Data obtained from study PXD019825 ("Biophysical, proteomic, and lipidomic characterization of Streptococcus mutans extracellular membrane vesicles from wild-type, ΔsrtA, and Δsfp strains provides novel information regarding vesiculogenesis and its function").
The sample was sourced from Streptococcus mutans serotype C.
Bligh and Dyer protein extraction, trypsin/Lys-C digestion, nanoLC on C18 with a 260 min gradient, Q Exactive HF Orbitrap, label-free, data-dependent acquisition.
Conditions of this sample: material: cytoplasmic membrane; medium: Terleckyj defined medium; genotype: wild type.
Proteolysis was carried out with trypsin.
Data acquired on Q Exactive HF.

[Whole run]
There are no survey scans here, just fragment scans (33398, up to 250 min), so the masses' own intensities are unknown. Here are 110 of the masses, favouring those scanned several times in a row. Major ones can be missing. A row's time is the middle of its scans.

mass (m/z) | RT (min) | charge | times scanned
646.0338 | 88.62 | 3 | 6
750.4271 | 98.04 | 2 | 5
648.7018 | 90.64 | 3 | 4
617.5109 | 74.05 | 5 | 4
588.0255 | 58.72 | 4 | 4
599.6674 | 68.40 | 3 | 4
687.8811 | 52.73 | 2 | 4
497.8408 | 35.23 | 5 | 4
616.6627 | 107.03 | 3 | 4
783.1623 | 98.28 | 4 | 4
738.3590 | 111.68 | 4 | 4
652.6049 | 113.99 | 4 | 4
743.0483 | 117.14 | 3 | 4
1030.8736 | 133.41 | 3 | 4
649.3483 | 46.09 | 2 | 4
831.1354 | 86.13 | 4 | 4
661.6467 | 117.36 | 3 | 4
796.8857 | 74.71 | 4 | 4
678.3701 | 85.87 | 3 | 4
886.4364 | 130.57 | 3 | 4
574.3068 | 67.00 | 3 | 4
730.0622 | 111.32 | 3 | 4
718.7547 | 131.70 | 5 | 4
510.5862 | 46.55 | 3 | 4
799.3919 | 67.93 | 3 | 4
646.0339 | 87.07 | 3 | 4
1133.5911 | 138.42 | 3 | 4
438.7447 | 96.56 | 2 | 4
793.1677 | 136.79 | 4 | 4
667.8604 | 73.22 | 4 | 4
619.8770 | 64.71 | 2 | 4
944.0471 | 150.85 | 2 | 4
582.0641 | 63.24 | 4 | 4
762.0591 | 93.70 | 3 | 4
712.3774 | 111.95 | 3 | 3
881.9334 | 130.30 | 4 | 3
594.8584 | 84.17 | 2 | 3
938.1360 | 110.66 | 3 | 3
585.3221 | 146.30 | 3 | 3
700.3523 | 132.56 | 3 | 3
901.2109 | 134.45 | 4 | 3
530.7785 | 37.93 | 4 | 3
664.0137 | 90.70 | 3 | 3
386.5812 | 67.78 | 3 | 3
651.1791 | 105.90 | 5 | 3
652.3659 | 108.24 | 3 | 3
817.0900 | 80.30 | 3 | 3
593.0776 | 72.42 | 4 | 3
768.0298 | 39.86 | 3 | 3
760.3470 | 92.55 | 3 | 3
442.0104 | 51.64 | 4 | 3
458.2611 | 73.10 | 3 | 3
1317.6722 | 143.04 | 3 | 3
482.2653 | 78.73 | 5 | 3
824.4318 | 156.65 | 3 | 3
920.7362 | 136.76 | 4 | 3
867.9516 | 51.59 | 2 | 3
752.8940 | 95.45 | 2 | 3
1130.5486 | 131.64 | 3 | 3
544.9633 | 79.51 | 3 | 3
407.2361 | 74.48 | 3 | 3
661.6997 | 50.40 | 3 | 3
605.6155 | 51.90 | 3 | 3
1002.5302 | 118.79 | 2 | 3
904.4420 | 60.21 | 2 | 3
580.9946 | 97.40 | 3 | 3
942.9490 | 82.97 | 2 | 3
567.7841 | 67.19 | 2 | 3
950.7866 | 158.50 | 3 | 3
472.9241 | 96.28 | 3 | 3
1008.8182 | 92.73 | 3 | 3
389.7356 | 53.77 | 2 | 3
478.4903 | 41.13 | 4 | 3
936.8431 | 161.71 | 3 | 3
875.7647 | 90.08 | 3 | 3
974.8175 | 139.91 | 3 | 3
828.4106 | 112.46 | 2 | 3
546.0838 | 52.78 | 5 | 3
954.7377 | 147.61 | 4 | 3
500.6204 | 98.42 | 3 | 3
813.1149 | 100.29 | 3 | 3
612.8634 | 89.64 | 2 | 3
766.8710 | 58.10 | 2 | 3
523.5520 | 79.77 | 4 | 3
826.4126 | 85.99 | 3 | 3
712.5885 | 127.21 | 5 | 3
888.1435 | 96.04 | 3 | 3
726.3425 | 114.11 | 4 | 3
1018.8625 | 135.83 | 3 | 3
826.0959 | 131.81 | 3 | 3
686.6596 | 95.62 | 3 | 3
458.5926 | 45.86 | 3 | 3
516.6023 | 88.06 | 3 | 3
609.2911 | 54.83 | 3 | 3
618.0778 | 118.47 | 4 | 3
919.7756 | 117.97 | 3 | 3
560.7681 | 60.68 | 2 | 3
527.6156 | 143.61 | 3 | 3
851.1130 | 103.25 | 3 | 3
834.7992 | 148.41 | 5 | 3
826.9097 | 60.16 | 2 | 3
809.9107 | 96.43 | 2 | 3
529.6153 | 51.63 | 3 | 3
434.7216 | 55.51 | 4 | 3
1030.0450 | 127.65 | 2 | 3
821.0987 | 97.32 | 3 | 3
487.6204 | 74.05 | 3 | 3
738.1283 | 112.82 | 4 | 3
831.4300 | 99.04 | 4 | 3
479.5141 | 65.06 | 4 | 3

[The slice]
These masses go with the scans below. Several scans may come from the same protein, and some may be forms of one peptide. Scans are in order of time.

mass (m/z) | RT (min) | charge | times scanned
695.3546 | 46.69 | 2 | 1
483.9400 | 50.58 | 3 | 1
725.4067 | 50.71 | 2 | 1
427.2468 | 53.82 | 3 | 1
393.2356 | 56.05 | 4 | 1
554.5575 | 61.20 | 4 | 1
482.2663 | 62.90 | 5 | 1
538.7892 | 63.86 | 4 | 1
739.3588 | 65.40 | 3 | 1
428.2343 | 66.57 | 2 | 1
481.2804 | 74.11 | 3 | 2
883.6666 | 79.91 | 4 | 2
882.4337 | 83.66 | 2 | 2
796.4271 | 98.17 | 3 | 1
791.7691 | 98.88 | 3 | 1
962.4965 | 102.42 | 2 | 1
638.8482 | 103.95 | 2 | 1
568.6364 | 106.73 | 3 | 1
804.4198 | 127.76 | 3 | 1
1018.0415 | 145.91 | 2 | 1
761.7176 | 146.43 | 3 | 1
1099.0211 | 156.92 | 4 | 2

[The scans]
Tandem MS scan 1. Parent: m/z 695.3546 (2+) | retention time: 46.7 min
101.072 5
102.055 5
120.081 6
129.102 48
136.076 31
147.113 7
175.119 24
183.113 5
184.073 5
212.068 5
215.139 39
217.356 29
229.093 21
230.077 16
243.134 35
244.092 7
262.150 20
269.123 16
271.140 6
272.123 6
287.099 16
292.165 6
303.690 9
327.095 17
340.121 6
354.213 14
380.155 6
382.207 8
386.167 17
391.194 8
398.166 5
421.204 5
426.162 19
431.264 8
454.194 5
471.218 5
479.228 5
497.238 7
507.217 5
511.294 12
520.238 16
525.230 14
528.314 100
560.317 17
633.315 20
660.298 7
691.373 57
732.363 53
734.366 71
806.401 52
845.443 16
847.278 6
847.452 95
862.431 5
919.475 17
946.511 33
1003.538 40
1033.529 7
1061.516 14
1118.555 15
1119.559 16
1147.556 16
Interpretation: IENNLDYPGNIK (confident)
Matched peaks:
  147.113 y1
  431.264 y4
  528.314 y5
  691.373 y6
  806.401 y7
  919.475 y8
  1033.529 y9
  1147.556 y10
  243.134 b2
  471.218 b4
  129.102 y1-18
  511.294 y5-17
  454.194 b4-17
  215.139 a2
  269.123 int PGN
  382.207 int PGNI
  102.055 E immonium
  136.076 Y immonium
Apparently also in the isolation window: YKEIQEAYDTLGDEQKR, charge 3, m/z 696.01; its peaks: y1 175.119, b2 292.165, b3 421.204, y4 560.317, y6 732.363, y7 845.443, b7 862.431, y9 1061.516

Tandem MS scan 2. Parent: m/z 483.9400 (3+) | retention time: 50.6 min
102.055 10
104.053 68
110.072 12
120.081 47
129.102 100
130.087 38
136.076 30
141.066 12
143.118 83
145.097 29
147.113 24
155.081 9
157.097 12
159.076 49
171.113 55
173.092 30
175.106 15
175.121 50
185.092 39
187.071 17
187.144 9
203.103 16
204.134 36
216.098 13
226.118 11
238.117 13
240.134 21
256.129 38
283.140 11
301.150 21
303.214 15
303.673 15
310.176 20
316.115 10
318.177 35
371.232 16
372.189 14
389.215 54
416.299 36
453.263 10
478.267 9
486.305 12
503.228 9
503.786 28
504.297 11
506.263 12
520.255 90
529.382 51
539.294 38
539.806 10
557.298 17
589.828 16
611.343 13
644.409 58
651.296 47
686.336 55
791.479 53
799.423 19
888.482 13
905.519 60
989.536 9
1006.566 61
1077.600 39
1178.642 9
Interpretation: VATTATNFDILKR (confident)
Matched peaks:
  175.121 y1
  303.214 y2
  416.299 y3
  529.382 y4
  644.409 y5
  791.479 y6
  905.519 y7
  453.263 y7^2
  1006.566 y8
  503.786 y8^2
  1077.600 y9
  1178.642 y10
  589.828 y10^2
  171.113 b2
  888.482 y7-17
  989.536 y8-17
  143.118 a2
  478.267 parent-17^3
  120.081 F immonium
Apparently also in the isolation window: DAEKLEIMMANGK, charge 3, m/z 483.91; its peaks: y1 147.113, b2 187.071, y2 204.134, b3 316.115, y3 318.177, y4 389.215, y5 520.255, y6 651.296, b6 686.336, b7 799.423

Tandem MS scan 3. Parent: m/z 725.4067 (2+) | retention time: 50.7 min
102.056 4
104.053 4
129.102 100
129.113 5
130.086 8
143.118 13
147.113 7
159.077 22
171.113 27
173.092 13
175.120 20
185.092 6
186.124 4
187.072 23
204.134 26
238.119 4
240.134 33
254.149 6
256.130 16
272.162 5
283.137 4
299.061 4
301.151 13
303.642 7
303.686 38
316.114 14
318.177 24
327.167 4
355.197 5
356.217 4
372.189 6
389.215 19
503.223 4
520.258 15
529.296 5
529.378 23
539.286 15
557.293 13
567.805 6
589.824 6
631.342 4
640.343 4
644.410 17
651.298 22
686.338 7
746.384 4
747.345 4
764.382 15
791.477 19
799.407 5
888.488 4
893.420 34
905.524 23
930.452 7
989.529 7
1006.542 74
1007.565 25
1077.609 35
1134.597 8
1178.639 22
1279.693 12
Same neutral mass as scan 2, in a different charge state and at about the same time. Recurring here: scan 2's y1, y4, y5, y6, y7, y9, y10 and y10^2.
Interpretation: VATTATNFDILKR (confident)
Matched peaks:
  175.120 y1
  529.378 y4
  644.410 y5
  791.477 y6
  905.524 y7
  1077.609 y9
  1178.639 y10
  589.824 y10^2
  1279.693 y11
  640.343 y11^2
  171.113 b2
  272.162 b3
  888.488 y7-17
  989.529 y8-17
  631.342 y11-18^2
  254.149 b3-18
  355.197 b4-18
  143.118 a2
  129.113 R immonium
Apparently also in the isolation window: DAEKLEIMMANGK, charge 2, m/z 725.36; its peaks: y1 147.113, b2 187.072, y2 204.134, b3 316.114, y3 318.177, y4 389.215, y5 520.258, b5 557.293, y6 651.298, b6 686.338, y7 764.382, y8 893.420, y10 1134.597

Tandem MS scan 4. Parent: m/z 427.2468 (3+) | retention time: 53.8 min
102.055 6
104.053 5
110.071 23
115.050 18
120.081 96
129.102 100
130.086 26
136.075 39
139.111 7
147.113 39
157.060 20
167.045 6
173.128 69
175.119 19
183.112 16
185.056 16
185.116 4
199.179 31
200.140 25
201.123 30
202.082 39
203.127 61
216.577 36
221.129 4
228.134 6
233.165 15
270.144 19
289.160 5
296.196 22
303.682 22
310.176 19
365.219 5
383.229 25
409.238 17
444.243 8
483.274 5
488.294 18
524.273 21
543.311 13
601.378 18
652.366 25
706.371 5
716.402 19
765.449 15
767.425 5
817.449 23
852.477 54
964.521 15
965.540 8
Interpretation: SNLISLKDVYK (confident)
Matched peaks:
  147.113 y1
  310.176 y2
  524.273 y4
  652.366 y5
  765.449 y6
  383.229 y6^2
  852.477 y7
  202.082 b2
  129.102 y1-18
  130.086 y1-17
  185.056 b2-17
  444.243 int SLKD
  136.075 Y immonium
Apparently also in the isolation window: ISLFTDIGQKR, charge 3, m/z 426.58; its peaks: y1 175.119, b2 201.123, y4 488.294, y5 601.378, y6 716.402, y7 817.449, y8 964.521

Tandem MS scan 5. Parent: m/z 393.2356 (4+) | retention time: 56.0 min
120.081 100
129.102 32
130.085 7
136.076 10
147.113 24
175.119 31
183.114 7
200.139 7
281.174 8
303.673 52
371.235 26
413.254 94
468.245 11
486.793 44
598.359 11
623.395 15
Interpretation: KELNLFANIRPVR (probable)
Matched peaks:
  175.119 y1
  413.254 y7^2
  486.793 y8^2
  371.235 b3
  598.359 b5
  623.395 y5-17
  468.245 b4-17
  120.081 F immonium

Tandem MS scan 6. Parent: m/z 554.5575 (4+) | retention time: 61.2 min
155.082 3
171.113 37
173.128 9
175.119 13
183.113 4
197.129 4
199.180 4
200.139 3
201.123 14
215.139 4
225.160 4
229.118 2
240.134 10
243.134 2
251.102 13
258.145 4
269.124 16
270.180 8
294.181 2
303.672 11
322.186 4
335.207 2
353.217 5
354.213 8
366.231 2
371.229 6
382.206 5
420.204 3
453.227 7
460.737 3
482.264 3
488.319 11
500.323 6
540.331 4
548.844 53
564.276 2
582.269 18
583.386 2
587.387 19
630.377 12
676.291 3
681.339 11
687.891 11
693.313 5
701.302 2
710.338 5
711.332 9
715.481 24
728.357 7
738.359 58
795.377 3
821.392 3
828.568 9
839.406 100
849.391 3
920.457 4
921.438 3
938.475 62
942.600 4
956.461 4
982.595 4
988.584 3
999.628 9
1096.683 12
Interpretation: EKIENNLDYPGNIKVTVIR (confident)
Matched peaks:
  175.119 y1
  488.319 y4
  587.387 y5
  715.481 y6
  828.568 y7
  942.600 y8
  999.628 y9
  500.323 y9^2
  1096.683 y10
  548.844 y10^2
  366.231 y10^3
  630.377 y11^2
  687.891 y12^2
  258.145 b2
  371.229 b3
  728.357 b6
  956.461 b8
  982.595 y9-17
  540.331 y10-17^2
  240.134 b2-18
  353.217 b3-18
  482.264 b4-18
  710.338 b6-18
  711.332 b6-17
  155.082 int PG
  173.128 int VT-28
  183.113 int VT-18
  201.123 int VT
  215.139 int IE-28
  229.118 int LD
  243.134 int IE
  269.124 int PGN
  382.206 int PGNI
Apparently also in the isolation window: AVVTGVEMFR, charge 2, m/z 554.79; its peaks: b2 171.113, b3 270.180, y2 322.186, y3 453.227, y4 582.269, y5 681.339, y6 738.359, y7 839.406, y8 938.475

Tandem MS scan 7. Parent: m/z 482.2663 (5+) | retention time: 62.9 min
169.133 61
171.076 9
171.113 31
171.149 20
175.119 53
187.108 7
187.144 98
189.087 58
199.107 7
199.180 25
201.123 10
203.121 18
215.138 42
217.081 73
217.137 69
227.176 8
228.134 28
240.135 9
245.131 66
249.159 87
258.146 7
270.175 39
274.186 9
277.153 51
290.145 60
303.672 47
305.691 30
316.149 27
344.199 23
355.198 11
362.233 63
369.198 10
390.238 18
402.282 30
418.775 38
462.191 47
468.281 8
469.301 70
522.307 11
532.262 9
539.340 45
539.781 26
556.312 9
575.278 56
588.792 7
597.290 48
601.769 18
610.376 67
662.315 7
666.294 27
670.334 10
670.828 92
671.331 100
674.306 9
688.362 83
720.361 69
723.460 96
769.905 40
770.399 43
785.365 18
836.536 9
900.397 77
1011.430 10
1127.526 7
Interpretation: IMVQPEKLSDDDVTILAHKVR (confident)
Matched peaks:
  175.119 y1
  274.186 y2
  402.282 y3
  539.340 y4
  270.175 y4^2
  610.376 y5
  305.691 y5^2
  723.460 y6
  362.233 y6^2
  836.536 y7
  418.775 y7^2
  469.301 y8^2
  245.131 b2
  344.199 b3
  217.137 a2
  316.149 int LSD
  355.198 int PEK
  468.281 int PEKL
  670.334 int PEKLSD

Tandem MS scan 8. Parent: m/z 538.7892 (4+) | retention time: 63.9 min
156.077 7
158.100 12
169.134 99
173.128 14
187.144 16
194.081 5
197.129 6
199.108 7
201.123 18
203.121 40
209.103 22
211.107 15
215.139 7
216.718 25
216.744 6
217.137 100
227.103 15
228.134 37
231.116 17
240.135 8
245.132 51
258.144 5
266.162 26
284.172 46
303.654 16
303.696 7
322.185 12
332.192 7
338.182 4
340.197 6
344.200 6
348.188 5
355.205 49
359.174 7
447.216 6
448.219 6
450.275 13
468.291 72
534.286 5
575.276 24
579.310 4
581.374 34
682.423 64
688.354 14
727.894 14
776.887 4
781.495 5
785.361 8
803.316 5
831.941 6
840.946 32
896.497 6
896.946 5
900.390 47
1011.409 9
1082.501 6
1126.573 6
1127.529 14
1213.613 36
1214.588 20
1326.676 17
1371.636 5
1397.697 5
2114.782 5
Against scan 7, this peptide measures about 255.17 Da lighter. The peaks in common include that scan's b2 and b3. Shifted by that mass: scan 7's y4 to 284.172 (y2 here), y5 to 355.205 (y3 here), y6 to 468.291 (y4 here), y7 to 581.374 (y5 here).
Interpretation: IMVQPEKLSDDDVTILAHK (confident)
Matched peaks:
  284.172 y2
  355.205 y3
  468.291 y4
  581.374 y5
  682.423 y6
  781.495 y7
  1126.573 y10
  1213.613 y11
  1326.676 y12
  727.894 y13^2
  840.946 y15^2
  245.132 b2
  344.200 b3
  1371.636 b12
  266.162 y2-18
  338.182 y3-17
  831.941 y15-18^2
  217.137 a2
  534.286 parent-18^4
  173.128 int LS-28
  187.144 int TI-28
  197.129 int TI-18
  199.108 int PE-28
  201.123 int LS
  203.121 int MV-28
  209.103 int AH
  215.139 int TI
  227.103 int PE
  228.134 int VQ
  231.116 int MV
  240.135 int EK-18
  258.144 int EK
  322.185 int LAH
  359.174 int MVQ

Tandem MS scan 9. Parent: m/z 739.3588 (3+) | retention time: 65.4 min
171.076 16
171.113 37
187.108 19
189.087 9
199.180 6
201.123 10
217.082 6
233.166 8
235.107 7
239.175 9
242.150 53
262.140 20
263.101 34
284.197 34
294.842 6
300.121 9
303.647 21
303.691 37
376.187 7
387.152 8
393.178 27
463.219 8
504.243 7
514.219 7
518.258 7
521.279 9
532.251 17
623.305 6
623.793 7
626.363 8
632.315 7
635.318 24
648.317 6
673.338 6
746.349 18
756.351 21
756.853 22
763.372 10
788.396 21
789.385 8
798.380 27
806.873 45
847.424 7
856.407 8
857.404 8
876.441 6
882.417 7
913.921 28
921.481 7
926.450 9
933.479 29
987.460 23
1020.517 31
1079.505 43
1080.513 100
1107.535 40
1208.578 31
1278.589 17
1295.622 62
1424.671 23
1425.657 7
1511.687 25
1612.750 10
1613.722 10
Interpretation: AGIFDVTSESTSSGLQNKMDK via the M+1 peak (confident)
Matched peaks:
  262.140 y2
  393.178 y3
  521.279 y4
  635.318 y5
  763.372 y6
  933.479 y8
  1020.517 y9
  1107.535 y10
  1208.578 y11
  1295.622 y12
  648.317 y12^2
  1424.671 y13
  1511.687 y14
  756.351 y14^2
  1612.750 y15
  806.873 y15^2
  856.407 y16^2
  913.921 y17^2
  987.460 y18^2
  242.150 b3
  504.243 b5
  746.349 y6-17
  1278.589 y12-17
  171.076 int TS-18
  171.113 int GI
  189.087 int TS
  201.123 int VT
  217.082 int SE
  235.107 int FD-28
  263.101 int FD
  376.187 int IFD
  463.219 int FDVT
  756.853 y14^2 isotope

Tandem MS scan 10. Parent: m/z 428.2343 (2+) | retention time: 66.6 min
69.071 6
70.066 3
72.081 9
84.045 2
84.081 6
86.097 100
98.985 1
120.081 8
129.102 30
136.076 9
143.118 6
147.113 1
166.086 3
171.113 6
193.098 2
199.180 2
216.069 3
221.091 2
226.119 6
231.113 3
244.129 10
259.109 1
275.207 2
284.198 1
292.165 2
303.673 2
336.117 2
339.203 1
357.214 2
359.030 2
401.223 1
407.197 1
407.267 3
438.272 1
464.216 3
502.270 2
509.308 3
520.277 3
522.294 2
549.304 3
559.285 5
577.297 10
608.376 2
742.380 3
Interpretation: IGYDKLF (confident)
Matched peaks:
  166.086 y1
  407.267 y3
  522.294 y4
  742.380 y6
  171.113 b2
  577.297 b5
  559.285 b5-18
  143.118 a2
  549.304 a5
  193.098 int GY-28
  221.091 int GY
  244.129 int DK
  336.117 int GYD
  357.214 int DKL
  464.216 int GYDK
  520.277 int YDKL
  84.081 K-17 immonium
  86.097 L/I immonium
  120.081 F immonium
  136.076 Y immonium

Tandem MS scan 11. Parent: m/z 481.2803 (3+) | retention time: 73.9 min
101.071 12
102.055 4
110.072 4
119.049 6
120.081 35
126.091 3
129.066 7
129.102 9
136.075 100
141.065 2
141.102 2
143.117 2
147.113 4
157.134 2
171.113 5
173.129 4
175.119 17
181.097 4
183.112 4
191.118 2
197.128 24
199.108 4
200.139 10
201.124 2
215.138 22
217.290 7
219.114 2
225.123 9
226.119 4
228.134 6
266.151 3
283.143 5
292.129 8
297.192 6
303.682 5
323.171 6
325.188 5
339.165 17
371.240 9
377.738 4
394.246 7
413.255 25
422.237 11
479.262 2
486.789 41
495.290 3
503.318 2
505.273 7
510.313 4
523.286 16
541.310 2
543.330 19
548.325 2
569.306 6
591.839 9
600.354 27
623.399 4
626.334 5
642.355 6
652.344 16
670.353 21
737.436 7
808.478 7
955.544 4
Relative to scan 5, the neutral mass is about 128.09 Da lighter. Recurring here: that scan's y1, y7^2 and y8^2.
Interpretation: ELNLFANIRPVR (confident)
Matched peaks:
  175.119 y1
  371.240 y3
  377.738 y6^2
  413.255 y7^2
  486.789 y8^2
  543.330 y9^2
  600.354 y10^2
  510.313 y4-17
  623.399 y5-17
  737.436 y6-17
  808.478 y7-17
  955.544 y8-17
  591.839 y10-17^2
  225.123 b2-18
  339.165 b3-18
  670.353 b6-18
  102.055 a1
  215.138 a2
  191.118 int FA-28
  197.128 int PV
  200.139 int LN-28
  219.114 int FA
  228.134 int LN
  120.081 F immonium

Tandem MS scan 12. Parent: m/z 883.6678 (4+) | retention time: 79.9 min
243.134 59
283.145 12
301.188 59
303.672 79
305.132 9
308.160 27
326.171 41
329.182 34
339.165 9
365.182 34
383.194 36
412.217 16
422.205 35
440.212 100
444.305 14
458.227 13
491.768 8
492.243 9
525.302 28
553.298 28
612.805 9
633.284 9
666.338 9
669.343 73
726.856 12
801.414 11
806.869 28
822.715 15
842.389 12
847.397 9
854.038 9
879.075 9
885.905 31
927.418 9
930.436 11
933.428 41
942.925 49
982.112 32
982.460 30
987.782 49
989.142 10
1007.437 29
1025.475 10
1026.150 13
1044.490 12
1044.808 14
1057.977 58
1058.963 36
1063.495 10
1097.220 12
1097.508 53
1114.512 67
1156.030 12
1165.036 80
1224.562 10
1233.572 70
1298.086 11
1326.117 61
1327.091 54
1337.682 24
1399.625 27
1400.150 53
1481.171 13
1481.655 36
Interpretation: ELTGGIYFGQHTLTENSAC(cam)DINEYSASEIRR (confident)
Matched peaks:
  444.305 y3
  612.805 y10^2
  1337.682 y11
  669.343 y11^2
  726.856 y12^2
  806.869 y13^2
  842.389 y14^2
  885.905 y15^2
  942.925 y16^2
  1007.437 y17^2
  1057.977 y18^2
  1114.512 y19^2
  1165.036 y20^2
  1233.572 y21^2
  822.715 y21^3
  1326.117 y23^2
  1399.625 y24^2
  933.428 y24^3
  1481.171 y25^2
  987.782 y25^3
  1025.475 y26^3
  1044.490 y27^3
  1063.495 y28^3
  243.134 b2
  458.227 b5
  801.414 y7-17
  1156.030 y20-18^2
  1224.562 y21-18^2
  326.171 b3-18
  383.194 b4-18
  440.212 b5-18
  553.298 b6-18
  329.182 int LTGG

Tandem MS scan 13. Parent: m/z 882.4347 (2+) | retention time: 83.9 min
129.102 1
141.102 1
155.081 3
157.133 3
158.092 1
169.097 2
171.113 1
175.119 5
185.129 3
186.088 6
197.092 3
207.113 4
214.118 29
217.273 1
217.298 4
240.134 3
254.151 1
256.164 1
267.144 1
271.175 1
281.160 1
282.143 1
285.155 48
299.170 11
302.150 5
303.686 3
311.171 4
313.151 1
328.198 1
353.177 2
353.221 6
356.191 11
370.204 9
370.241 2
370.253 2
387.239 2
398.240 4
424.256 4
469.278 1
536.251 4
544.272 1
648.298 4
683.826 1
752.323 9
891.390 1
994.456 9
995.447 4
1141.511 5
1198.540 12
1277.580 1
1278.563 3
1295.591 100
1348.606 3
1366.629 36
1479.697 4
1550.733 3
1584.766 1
Interpretation: no confident match

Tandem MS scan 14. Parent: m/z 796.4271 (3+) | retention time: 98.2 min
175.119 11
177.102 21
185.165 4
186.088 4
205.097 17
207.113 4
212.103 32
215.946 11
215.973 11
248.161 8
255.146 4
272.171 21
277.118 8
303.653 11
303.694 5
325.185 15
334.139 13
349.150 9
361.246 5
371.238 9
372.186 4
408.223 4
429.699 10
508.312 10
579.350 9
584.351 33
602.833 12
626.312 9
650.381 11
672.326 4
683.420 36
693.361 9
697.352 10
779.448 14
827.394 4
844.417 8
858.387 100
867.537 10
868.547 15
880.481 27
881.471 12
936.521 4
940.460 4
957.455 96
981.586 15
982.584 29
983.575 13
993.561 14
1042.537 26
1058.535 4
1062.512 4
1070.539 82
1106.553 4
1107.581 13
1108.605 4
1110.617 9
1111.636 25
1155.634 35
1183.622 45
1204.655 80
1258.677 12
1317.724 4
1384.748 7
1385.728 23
Interpretation: RLC(cam)QNADVIIPNLTEAAFLTK (confident)
Matched peaks:
  248.161 y2
  361.246 y3
  508.312 y4
  579.350 y5
  650.381 y6
  880.481 y8
  993.561 y9
  1204.655 y11
  602.833 y11^2
  672.326 b5
  372.186 b6^2
  858.387 b7
  429.699 b7^2
  957.455 b8
  1070.539 b9
  1183.622 b10
  1107.581 y20-17^2
  1155.634 a10
  186.088 int NA
  212.103 int PN
  325.185 int IPN
  626.312 int PNLTEA
Apparently also in the isolation window: GFEFENAIVGGVVPR, charge 2, m/z 795.92; its peaks: y1 175.119, b2 205.097, y2 272.171, b3 334.139, y3 371.238, y6 584.351, y7 683.420, y9 867.537, y10 981.586

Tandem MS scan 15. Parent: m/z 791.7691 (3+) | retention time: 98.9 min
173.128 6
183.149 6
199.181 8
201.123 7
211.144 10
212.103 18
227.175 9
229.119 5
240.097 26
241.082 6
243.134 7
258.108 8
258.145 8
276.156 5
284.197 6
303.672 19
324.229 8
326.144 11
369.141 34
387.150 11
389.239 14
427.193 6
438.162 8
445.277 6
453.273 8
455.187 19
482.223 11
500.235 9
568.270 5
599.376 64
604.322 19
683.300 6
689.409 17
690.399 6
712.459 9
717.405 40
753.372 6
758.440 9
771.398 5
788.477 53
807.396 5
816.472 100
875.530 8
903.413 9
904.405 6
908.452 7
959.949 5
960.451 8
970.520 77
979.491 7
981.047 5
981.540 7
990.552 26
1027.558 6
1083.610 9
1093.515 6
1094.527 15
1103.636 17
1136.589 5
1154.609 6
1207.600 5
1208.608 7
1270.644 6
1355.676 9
Interpretation: RQATFIVPNNEIDYIPILEK (confident)
Matched peaks:
  276.156 y2
  389.239 y3
  599.376 y5
  712.459 y6
  875.530 y7
  990.552 y8
  1103.636 y9
  604.322 b5
  717.405 b6
  816.472 b7
  1270.644 b11
  258.145 y2-18
  689.409 a6
  788.477 a7
  324.229 int IPI
  326.144 int PNN
  453.273 int PILE
  455.187 int PNNE
  568.270 int PNNEI
  683.300 int PNNEID

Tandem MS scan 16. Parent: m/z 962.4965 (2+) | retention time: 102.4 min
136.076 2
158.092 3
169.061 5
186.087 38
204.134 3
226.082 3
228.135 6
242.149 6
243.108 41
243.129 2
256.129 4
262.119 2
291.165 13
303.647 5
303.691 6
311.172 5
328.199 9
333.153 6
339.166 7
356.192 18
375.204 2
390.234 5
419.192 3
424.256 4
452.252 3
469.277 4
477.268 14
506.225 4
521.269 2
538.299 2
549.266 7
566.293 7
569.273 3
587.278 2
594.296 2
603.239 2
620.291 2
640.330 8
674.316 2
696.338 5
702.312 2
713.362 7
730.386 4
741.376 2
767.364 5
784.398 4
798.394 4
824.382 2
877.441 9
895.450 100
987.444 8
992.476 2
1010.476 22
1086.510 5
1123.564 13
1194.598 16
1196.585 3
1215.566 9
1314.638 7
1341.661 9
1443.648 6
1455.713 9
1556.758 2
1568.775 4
Interpretation: NAGLLNFAIDPGTYSVSGK (confident)
Matched peaks:
  204.134 y2
  291.165 y3
  390.234 y4
  477.268 y5
  640.330 y6
  741.376 y7
  798.394 y8
  895.450 y9
  1010.476 y10
  1123.564 y11
  1194.598 y12
  1341.661 y13
  1455.713 y14
  186.087 b2
  243.108 b3
  356.192 b4
  469.277 b5
  730.386 b7
  877.441 y9-18
  992.476 y10-18
  169.061 b2-17
  226.082 b3-17
  339.166 b4-17
  452.252 b5-17
  566.293 b6-17
  713.362 b7-17
  784.398 b8-17
  158.092 a2
  328.199 a4
  228.135 int LN
  242.149 int AGL
  256.129 int PGT
  262.119 int NF
  333.153 int NFA
  375.204 int LNF
  419.192 int PGTY
  506.225 int PGTYS
  136.076 Y immonium

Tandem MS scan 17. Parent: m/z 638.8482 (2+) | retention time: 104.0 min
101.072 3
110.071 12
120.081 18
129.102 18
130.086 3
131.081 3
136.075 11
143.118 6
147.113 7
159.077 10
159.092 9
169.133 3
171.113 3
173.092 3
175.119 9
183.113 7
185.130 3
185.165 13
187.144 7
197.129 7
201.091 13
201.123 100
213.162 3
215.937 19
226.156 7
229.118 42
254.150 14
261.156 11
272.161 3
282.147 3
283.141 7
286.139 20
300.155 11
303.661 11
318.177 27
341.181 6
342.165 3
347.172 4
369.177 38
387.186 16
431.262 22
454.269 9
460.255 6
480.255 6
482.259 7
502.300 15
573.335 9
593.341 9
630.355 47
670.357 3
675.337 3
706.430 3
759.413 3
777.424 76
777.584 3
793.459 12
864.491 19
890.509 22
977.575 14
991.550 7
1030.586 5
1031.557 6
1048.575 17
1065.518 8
Interpretation: DLGTIFGAALGNK (confident)
Matched peaks:
  147.113 y1
  261.156 y2
  318.177 y3
  431.262 y4
  502.300 y5
  573.335 y6
  630.355 y7
  777.424 y8
  890.509 y9
  991.550 y10
  1048.575 y11
  229.118 b2
  286.139 b3
  387.186 b4
  129.102 y1-18
  130.086 y1-17
  1031.557 y11-17
  369.177 b4-18
  482.259 b5-18
  201.123 a2
  131.081 int GT-28
  143.118 int LG-28
  159.077 int GT
  171.113 int LG
  185.130 int AL
  254.150 int LGT-18
  272.161 int LGT
  347.172 int FGAA
  120.081 F immonium

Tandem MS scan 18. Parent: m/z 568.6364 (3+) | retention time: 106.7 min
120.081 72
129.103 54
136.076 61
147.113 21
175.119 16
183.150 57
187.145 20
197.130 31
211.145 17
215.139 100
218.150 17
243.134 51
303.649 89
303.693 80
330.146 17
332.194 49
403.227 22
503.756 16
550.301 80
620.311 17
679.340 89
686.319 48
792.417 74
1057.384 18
Interpretation: NSQQIDLILEFANAK (confident)
Matched peaks:
  147.113 y1
  218.150 y2
  332.194 y3
  403.227 y4
  550.301 y5
  679.340 y6
  792.417 y7
  330.146 b3
  686.319 b6
  129.103 y1-18
  215.139 int LE-28
  243.134 int LE
  120.081 F immonium

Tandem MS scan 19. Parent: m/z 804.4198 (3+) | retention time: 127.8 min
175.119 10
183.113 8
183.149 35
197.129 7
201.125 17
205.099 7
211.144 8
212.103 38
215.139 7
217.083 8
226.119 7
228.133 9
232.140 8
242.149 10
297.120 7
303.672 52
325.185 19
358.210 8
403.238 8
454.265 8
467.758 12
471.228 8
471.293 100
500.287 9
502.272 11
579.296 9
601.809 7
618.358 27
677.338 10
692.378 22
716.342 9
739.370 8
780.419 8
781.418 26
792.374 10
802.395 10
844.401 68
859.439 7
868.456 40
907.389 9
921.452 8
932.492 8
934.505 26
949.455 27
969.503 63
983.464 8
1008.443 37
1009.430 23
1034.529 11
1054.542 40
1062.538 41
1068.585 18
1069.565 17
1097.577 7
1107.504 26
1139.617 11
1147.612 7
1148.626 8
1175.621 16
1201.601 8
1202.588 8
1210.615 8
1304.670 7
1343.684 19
Interpretation: KTDEELQPLFAAVTSYFPNIK (confident)
Matched peaks:
  471.293 y4
  618.358 y5
  781.418 y6
  868.456 y7
  969.503 y8
  1068.585 y9
  1139.617 y10
  716.342 b6
  844.401 b7
  471.228 b8^2
  1054.542 b9
  1201.601 b10
  1343.684 b12
  454.265 y4-17
  242.149 int AAV
  325.185 int PNI
  358.210 int PLF
  500.287 int PLFAA

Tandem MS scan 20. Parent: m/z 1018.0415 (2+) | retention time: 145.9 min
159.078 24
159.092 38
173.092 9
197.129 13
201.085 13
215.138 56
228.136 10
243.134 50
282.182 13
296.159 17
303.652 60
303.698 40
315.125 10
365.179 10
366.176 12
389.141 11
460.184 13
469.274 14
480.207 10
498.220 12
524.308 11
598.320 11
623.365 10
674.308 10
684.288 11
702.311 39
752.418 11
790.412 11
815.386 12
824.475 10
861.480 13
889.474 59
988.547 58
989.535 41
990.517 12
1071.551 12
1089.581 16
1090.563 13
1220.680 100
Interpretation: EIASDWLPLAIEVEHVTL (probable)
Matched peaks:
  469.274 y4
  598.320 y5
  1220.680 y11
  243.134 b2
  702.311 b6
  815.386 b7
  296.159 b3-18
  498.220 b5-18
  684.288 b6-18
  215.138 a2
  674.308 a6
  282.182 int PLA
  366.176 int VEH
  389.141 int SDW
  460.184 int ASDW
  524.308 int PLAIE
  159.092 W immonium

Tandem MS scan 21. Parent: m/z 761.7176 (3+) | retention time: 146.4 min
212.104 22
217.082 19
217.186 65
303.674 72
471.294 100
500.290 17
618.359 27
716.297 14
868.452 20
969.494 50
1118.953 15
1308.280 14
Relative to scan 19, this peptide measures about 128.11 Da lighter. Shared peaks include scan 19's y4, y5, y7 and y8. Moved by the same mass: scan 19's b7 to 716.297 (b6 here).
Interpretation: TDEELQPLFAAVTSYFPNIK (probable)
Matched peaks:
  471.294 y4
  618.359 y5
  868.452 y7
  969.494 y8
  217.082 b2
  716.297 b6
  212.104 int PN

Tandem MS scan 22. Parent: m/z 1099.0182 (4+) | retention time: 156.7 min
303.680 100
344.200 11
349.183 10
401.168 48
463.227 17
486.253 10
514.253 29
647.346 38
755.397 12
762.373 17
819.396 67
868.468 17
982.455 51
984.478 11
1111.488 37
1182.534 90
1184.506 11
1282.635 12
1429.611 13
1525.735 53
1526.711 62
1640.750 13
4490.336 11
Interpretation: no peptide assigned

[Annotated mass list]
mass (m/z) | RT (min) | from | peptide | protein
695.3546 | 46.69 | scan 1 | IENNLDYPGNIK | rny
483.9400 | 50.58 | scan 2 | VATTATNFDILKR | gpsB
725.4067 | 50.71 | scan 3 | VATTATNFDILKR | gpsB
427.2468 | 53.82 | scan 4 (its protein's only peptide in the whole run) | SNLISLKDVYK | psaA (rests on one peptide)
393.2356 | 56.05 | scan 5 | KELNLFANIRPVR | leuB
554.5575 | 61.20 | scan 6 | EKIENNLDYPGNIKVTVIR | rny
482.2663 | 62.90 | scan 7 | IMVQPEKLSDDDVTILAHKVR | rny
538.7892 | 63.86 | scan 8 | IMVQPEKLSDDDVTILAHK | rny
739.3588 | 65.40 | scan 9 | AGIFDVTSESTSSGLQNKMDK via the M+1 peak | NCS2 family permease (A0AAX1K1M6)
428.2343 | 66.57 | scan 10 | IGYDKLF | DUF3592 domain-containing protein (A0AAX1K490)
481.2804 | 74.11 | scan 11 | ELNLFANIRPVR | leuB
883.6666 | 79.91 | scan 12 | ELTGGIYFGQHTLTENSAC(cam)DINEYSASEIRR | leuB
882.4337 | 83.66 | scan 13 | unknown | -
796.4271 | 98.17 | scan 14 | RLC(cam)QNADVIIPNLTEAAFLTK | pyridoxal kinase (A0AAX1K487)
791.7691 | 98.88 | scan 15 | RQATFIVPNNEIDYIPILEK | DUF4956 domain-containing protein (A0AAX1K2W4)
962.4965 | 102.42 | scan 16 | NAGLLNFAIDPGTYSVSGK | NCS2 family permease (A0AAX1K1M6)
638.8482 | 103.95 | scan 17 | DLGTIFGAALGNK | NCS2 family permease (A0AAX1K1M6)
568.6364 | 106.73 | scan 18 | NSQQIDLILEFANAK | pyridoxal kinase (A0AAX1K487)
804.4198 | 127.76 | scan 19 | KTDEELQPLFAAVTSYFPNIK | DUF3592 domain-containing protein (A0AAX1K490)
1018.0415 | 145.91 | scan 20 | EIASDWLPLAIEVEHVTL | murI
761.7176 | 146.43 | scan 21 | TDEELQPLFAAVTSYFPNIK | DUF3592 domain-containing protein (A0AAX1K490)
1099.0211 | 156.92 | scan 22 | unknown | -

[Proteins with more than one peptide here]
- Scans 1, 6, 7 and 8: 4 peptides of Ribonuclease Y (rny, Q8DVK7). These scans cover residues 487-526 of its 535 residues.
- Scans 5, 11 and 12: 3 peptides of 3-isopropylmalate dehydrogenase (leuB, Q8DTG3). These scans cover residues 94-106 and 132-162 of its 344 residues.
- Scans 9, 16 and 17: 3 peptides of NCS2 family permease (IGS65_005830, A0AAX1K1M6). These scans cover residues 149-167, 251-263 and 304-324 of its 476 residues.
- Scans 10, 19 and 21: 3 peptides of DUF3592 domain-containing protein (IGS65_003265, A0AAX1K490). These scans cover residues 294-321 of its 321 residues.
- Scans 14 and 18: 2 peptides of pyridoxal kinase (IGS65_003430, A0AAX1K487). These scans cover residues 84-98 and 128-148 of its 283 residues.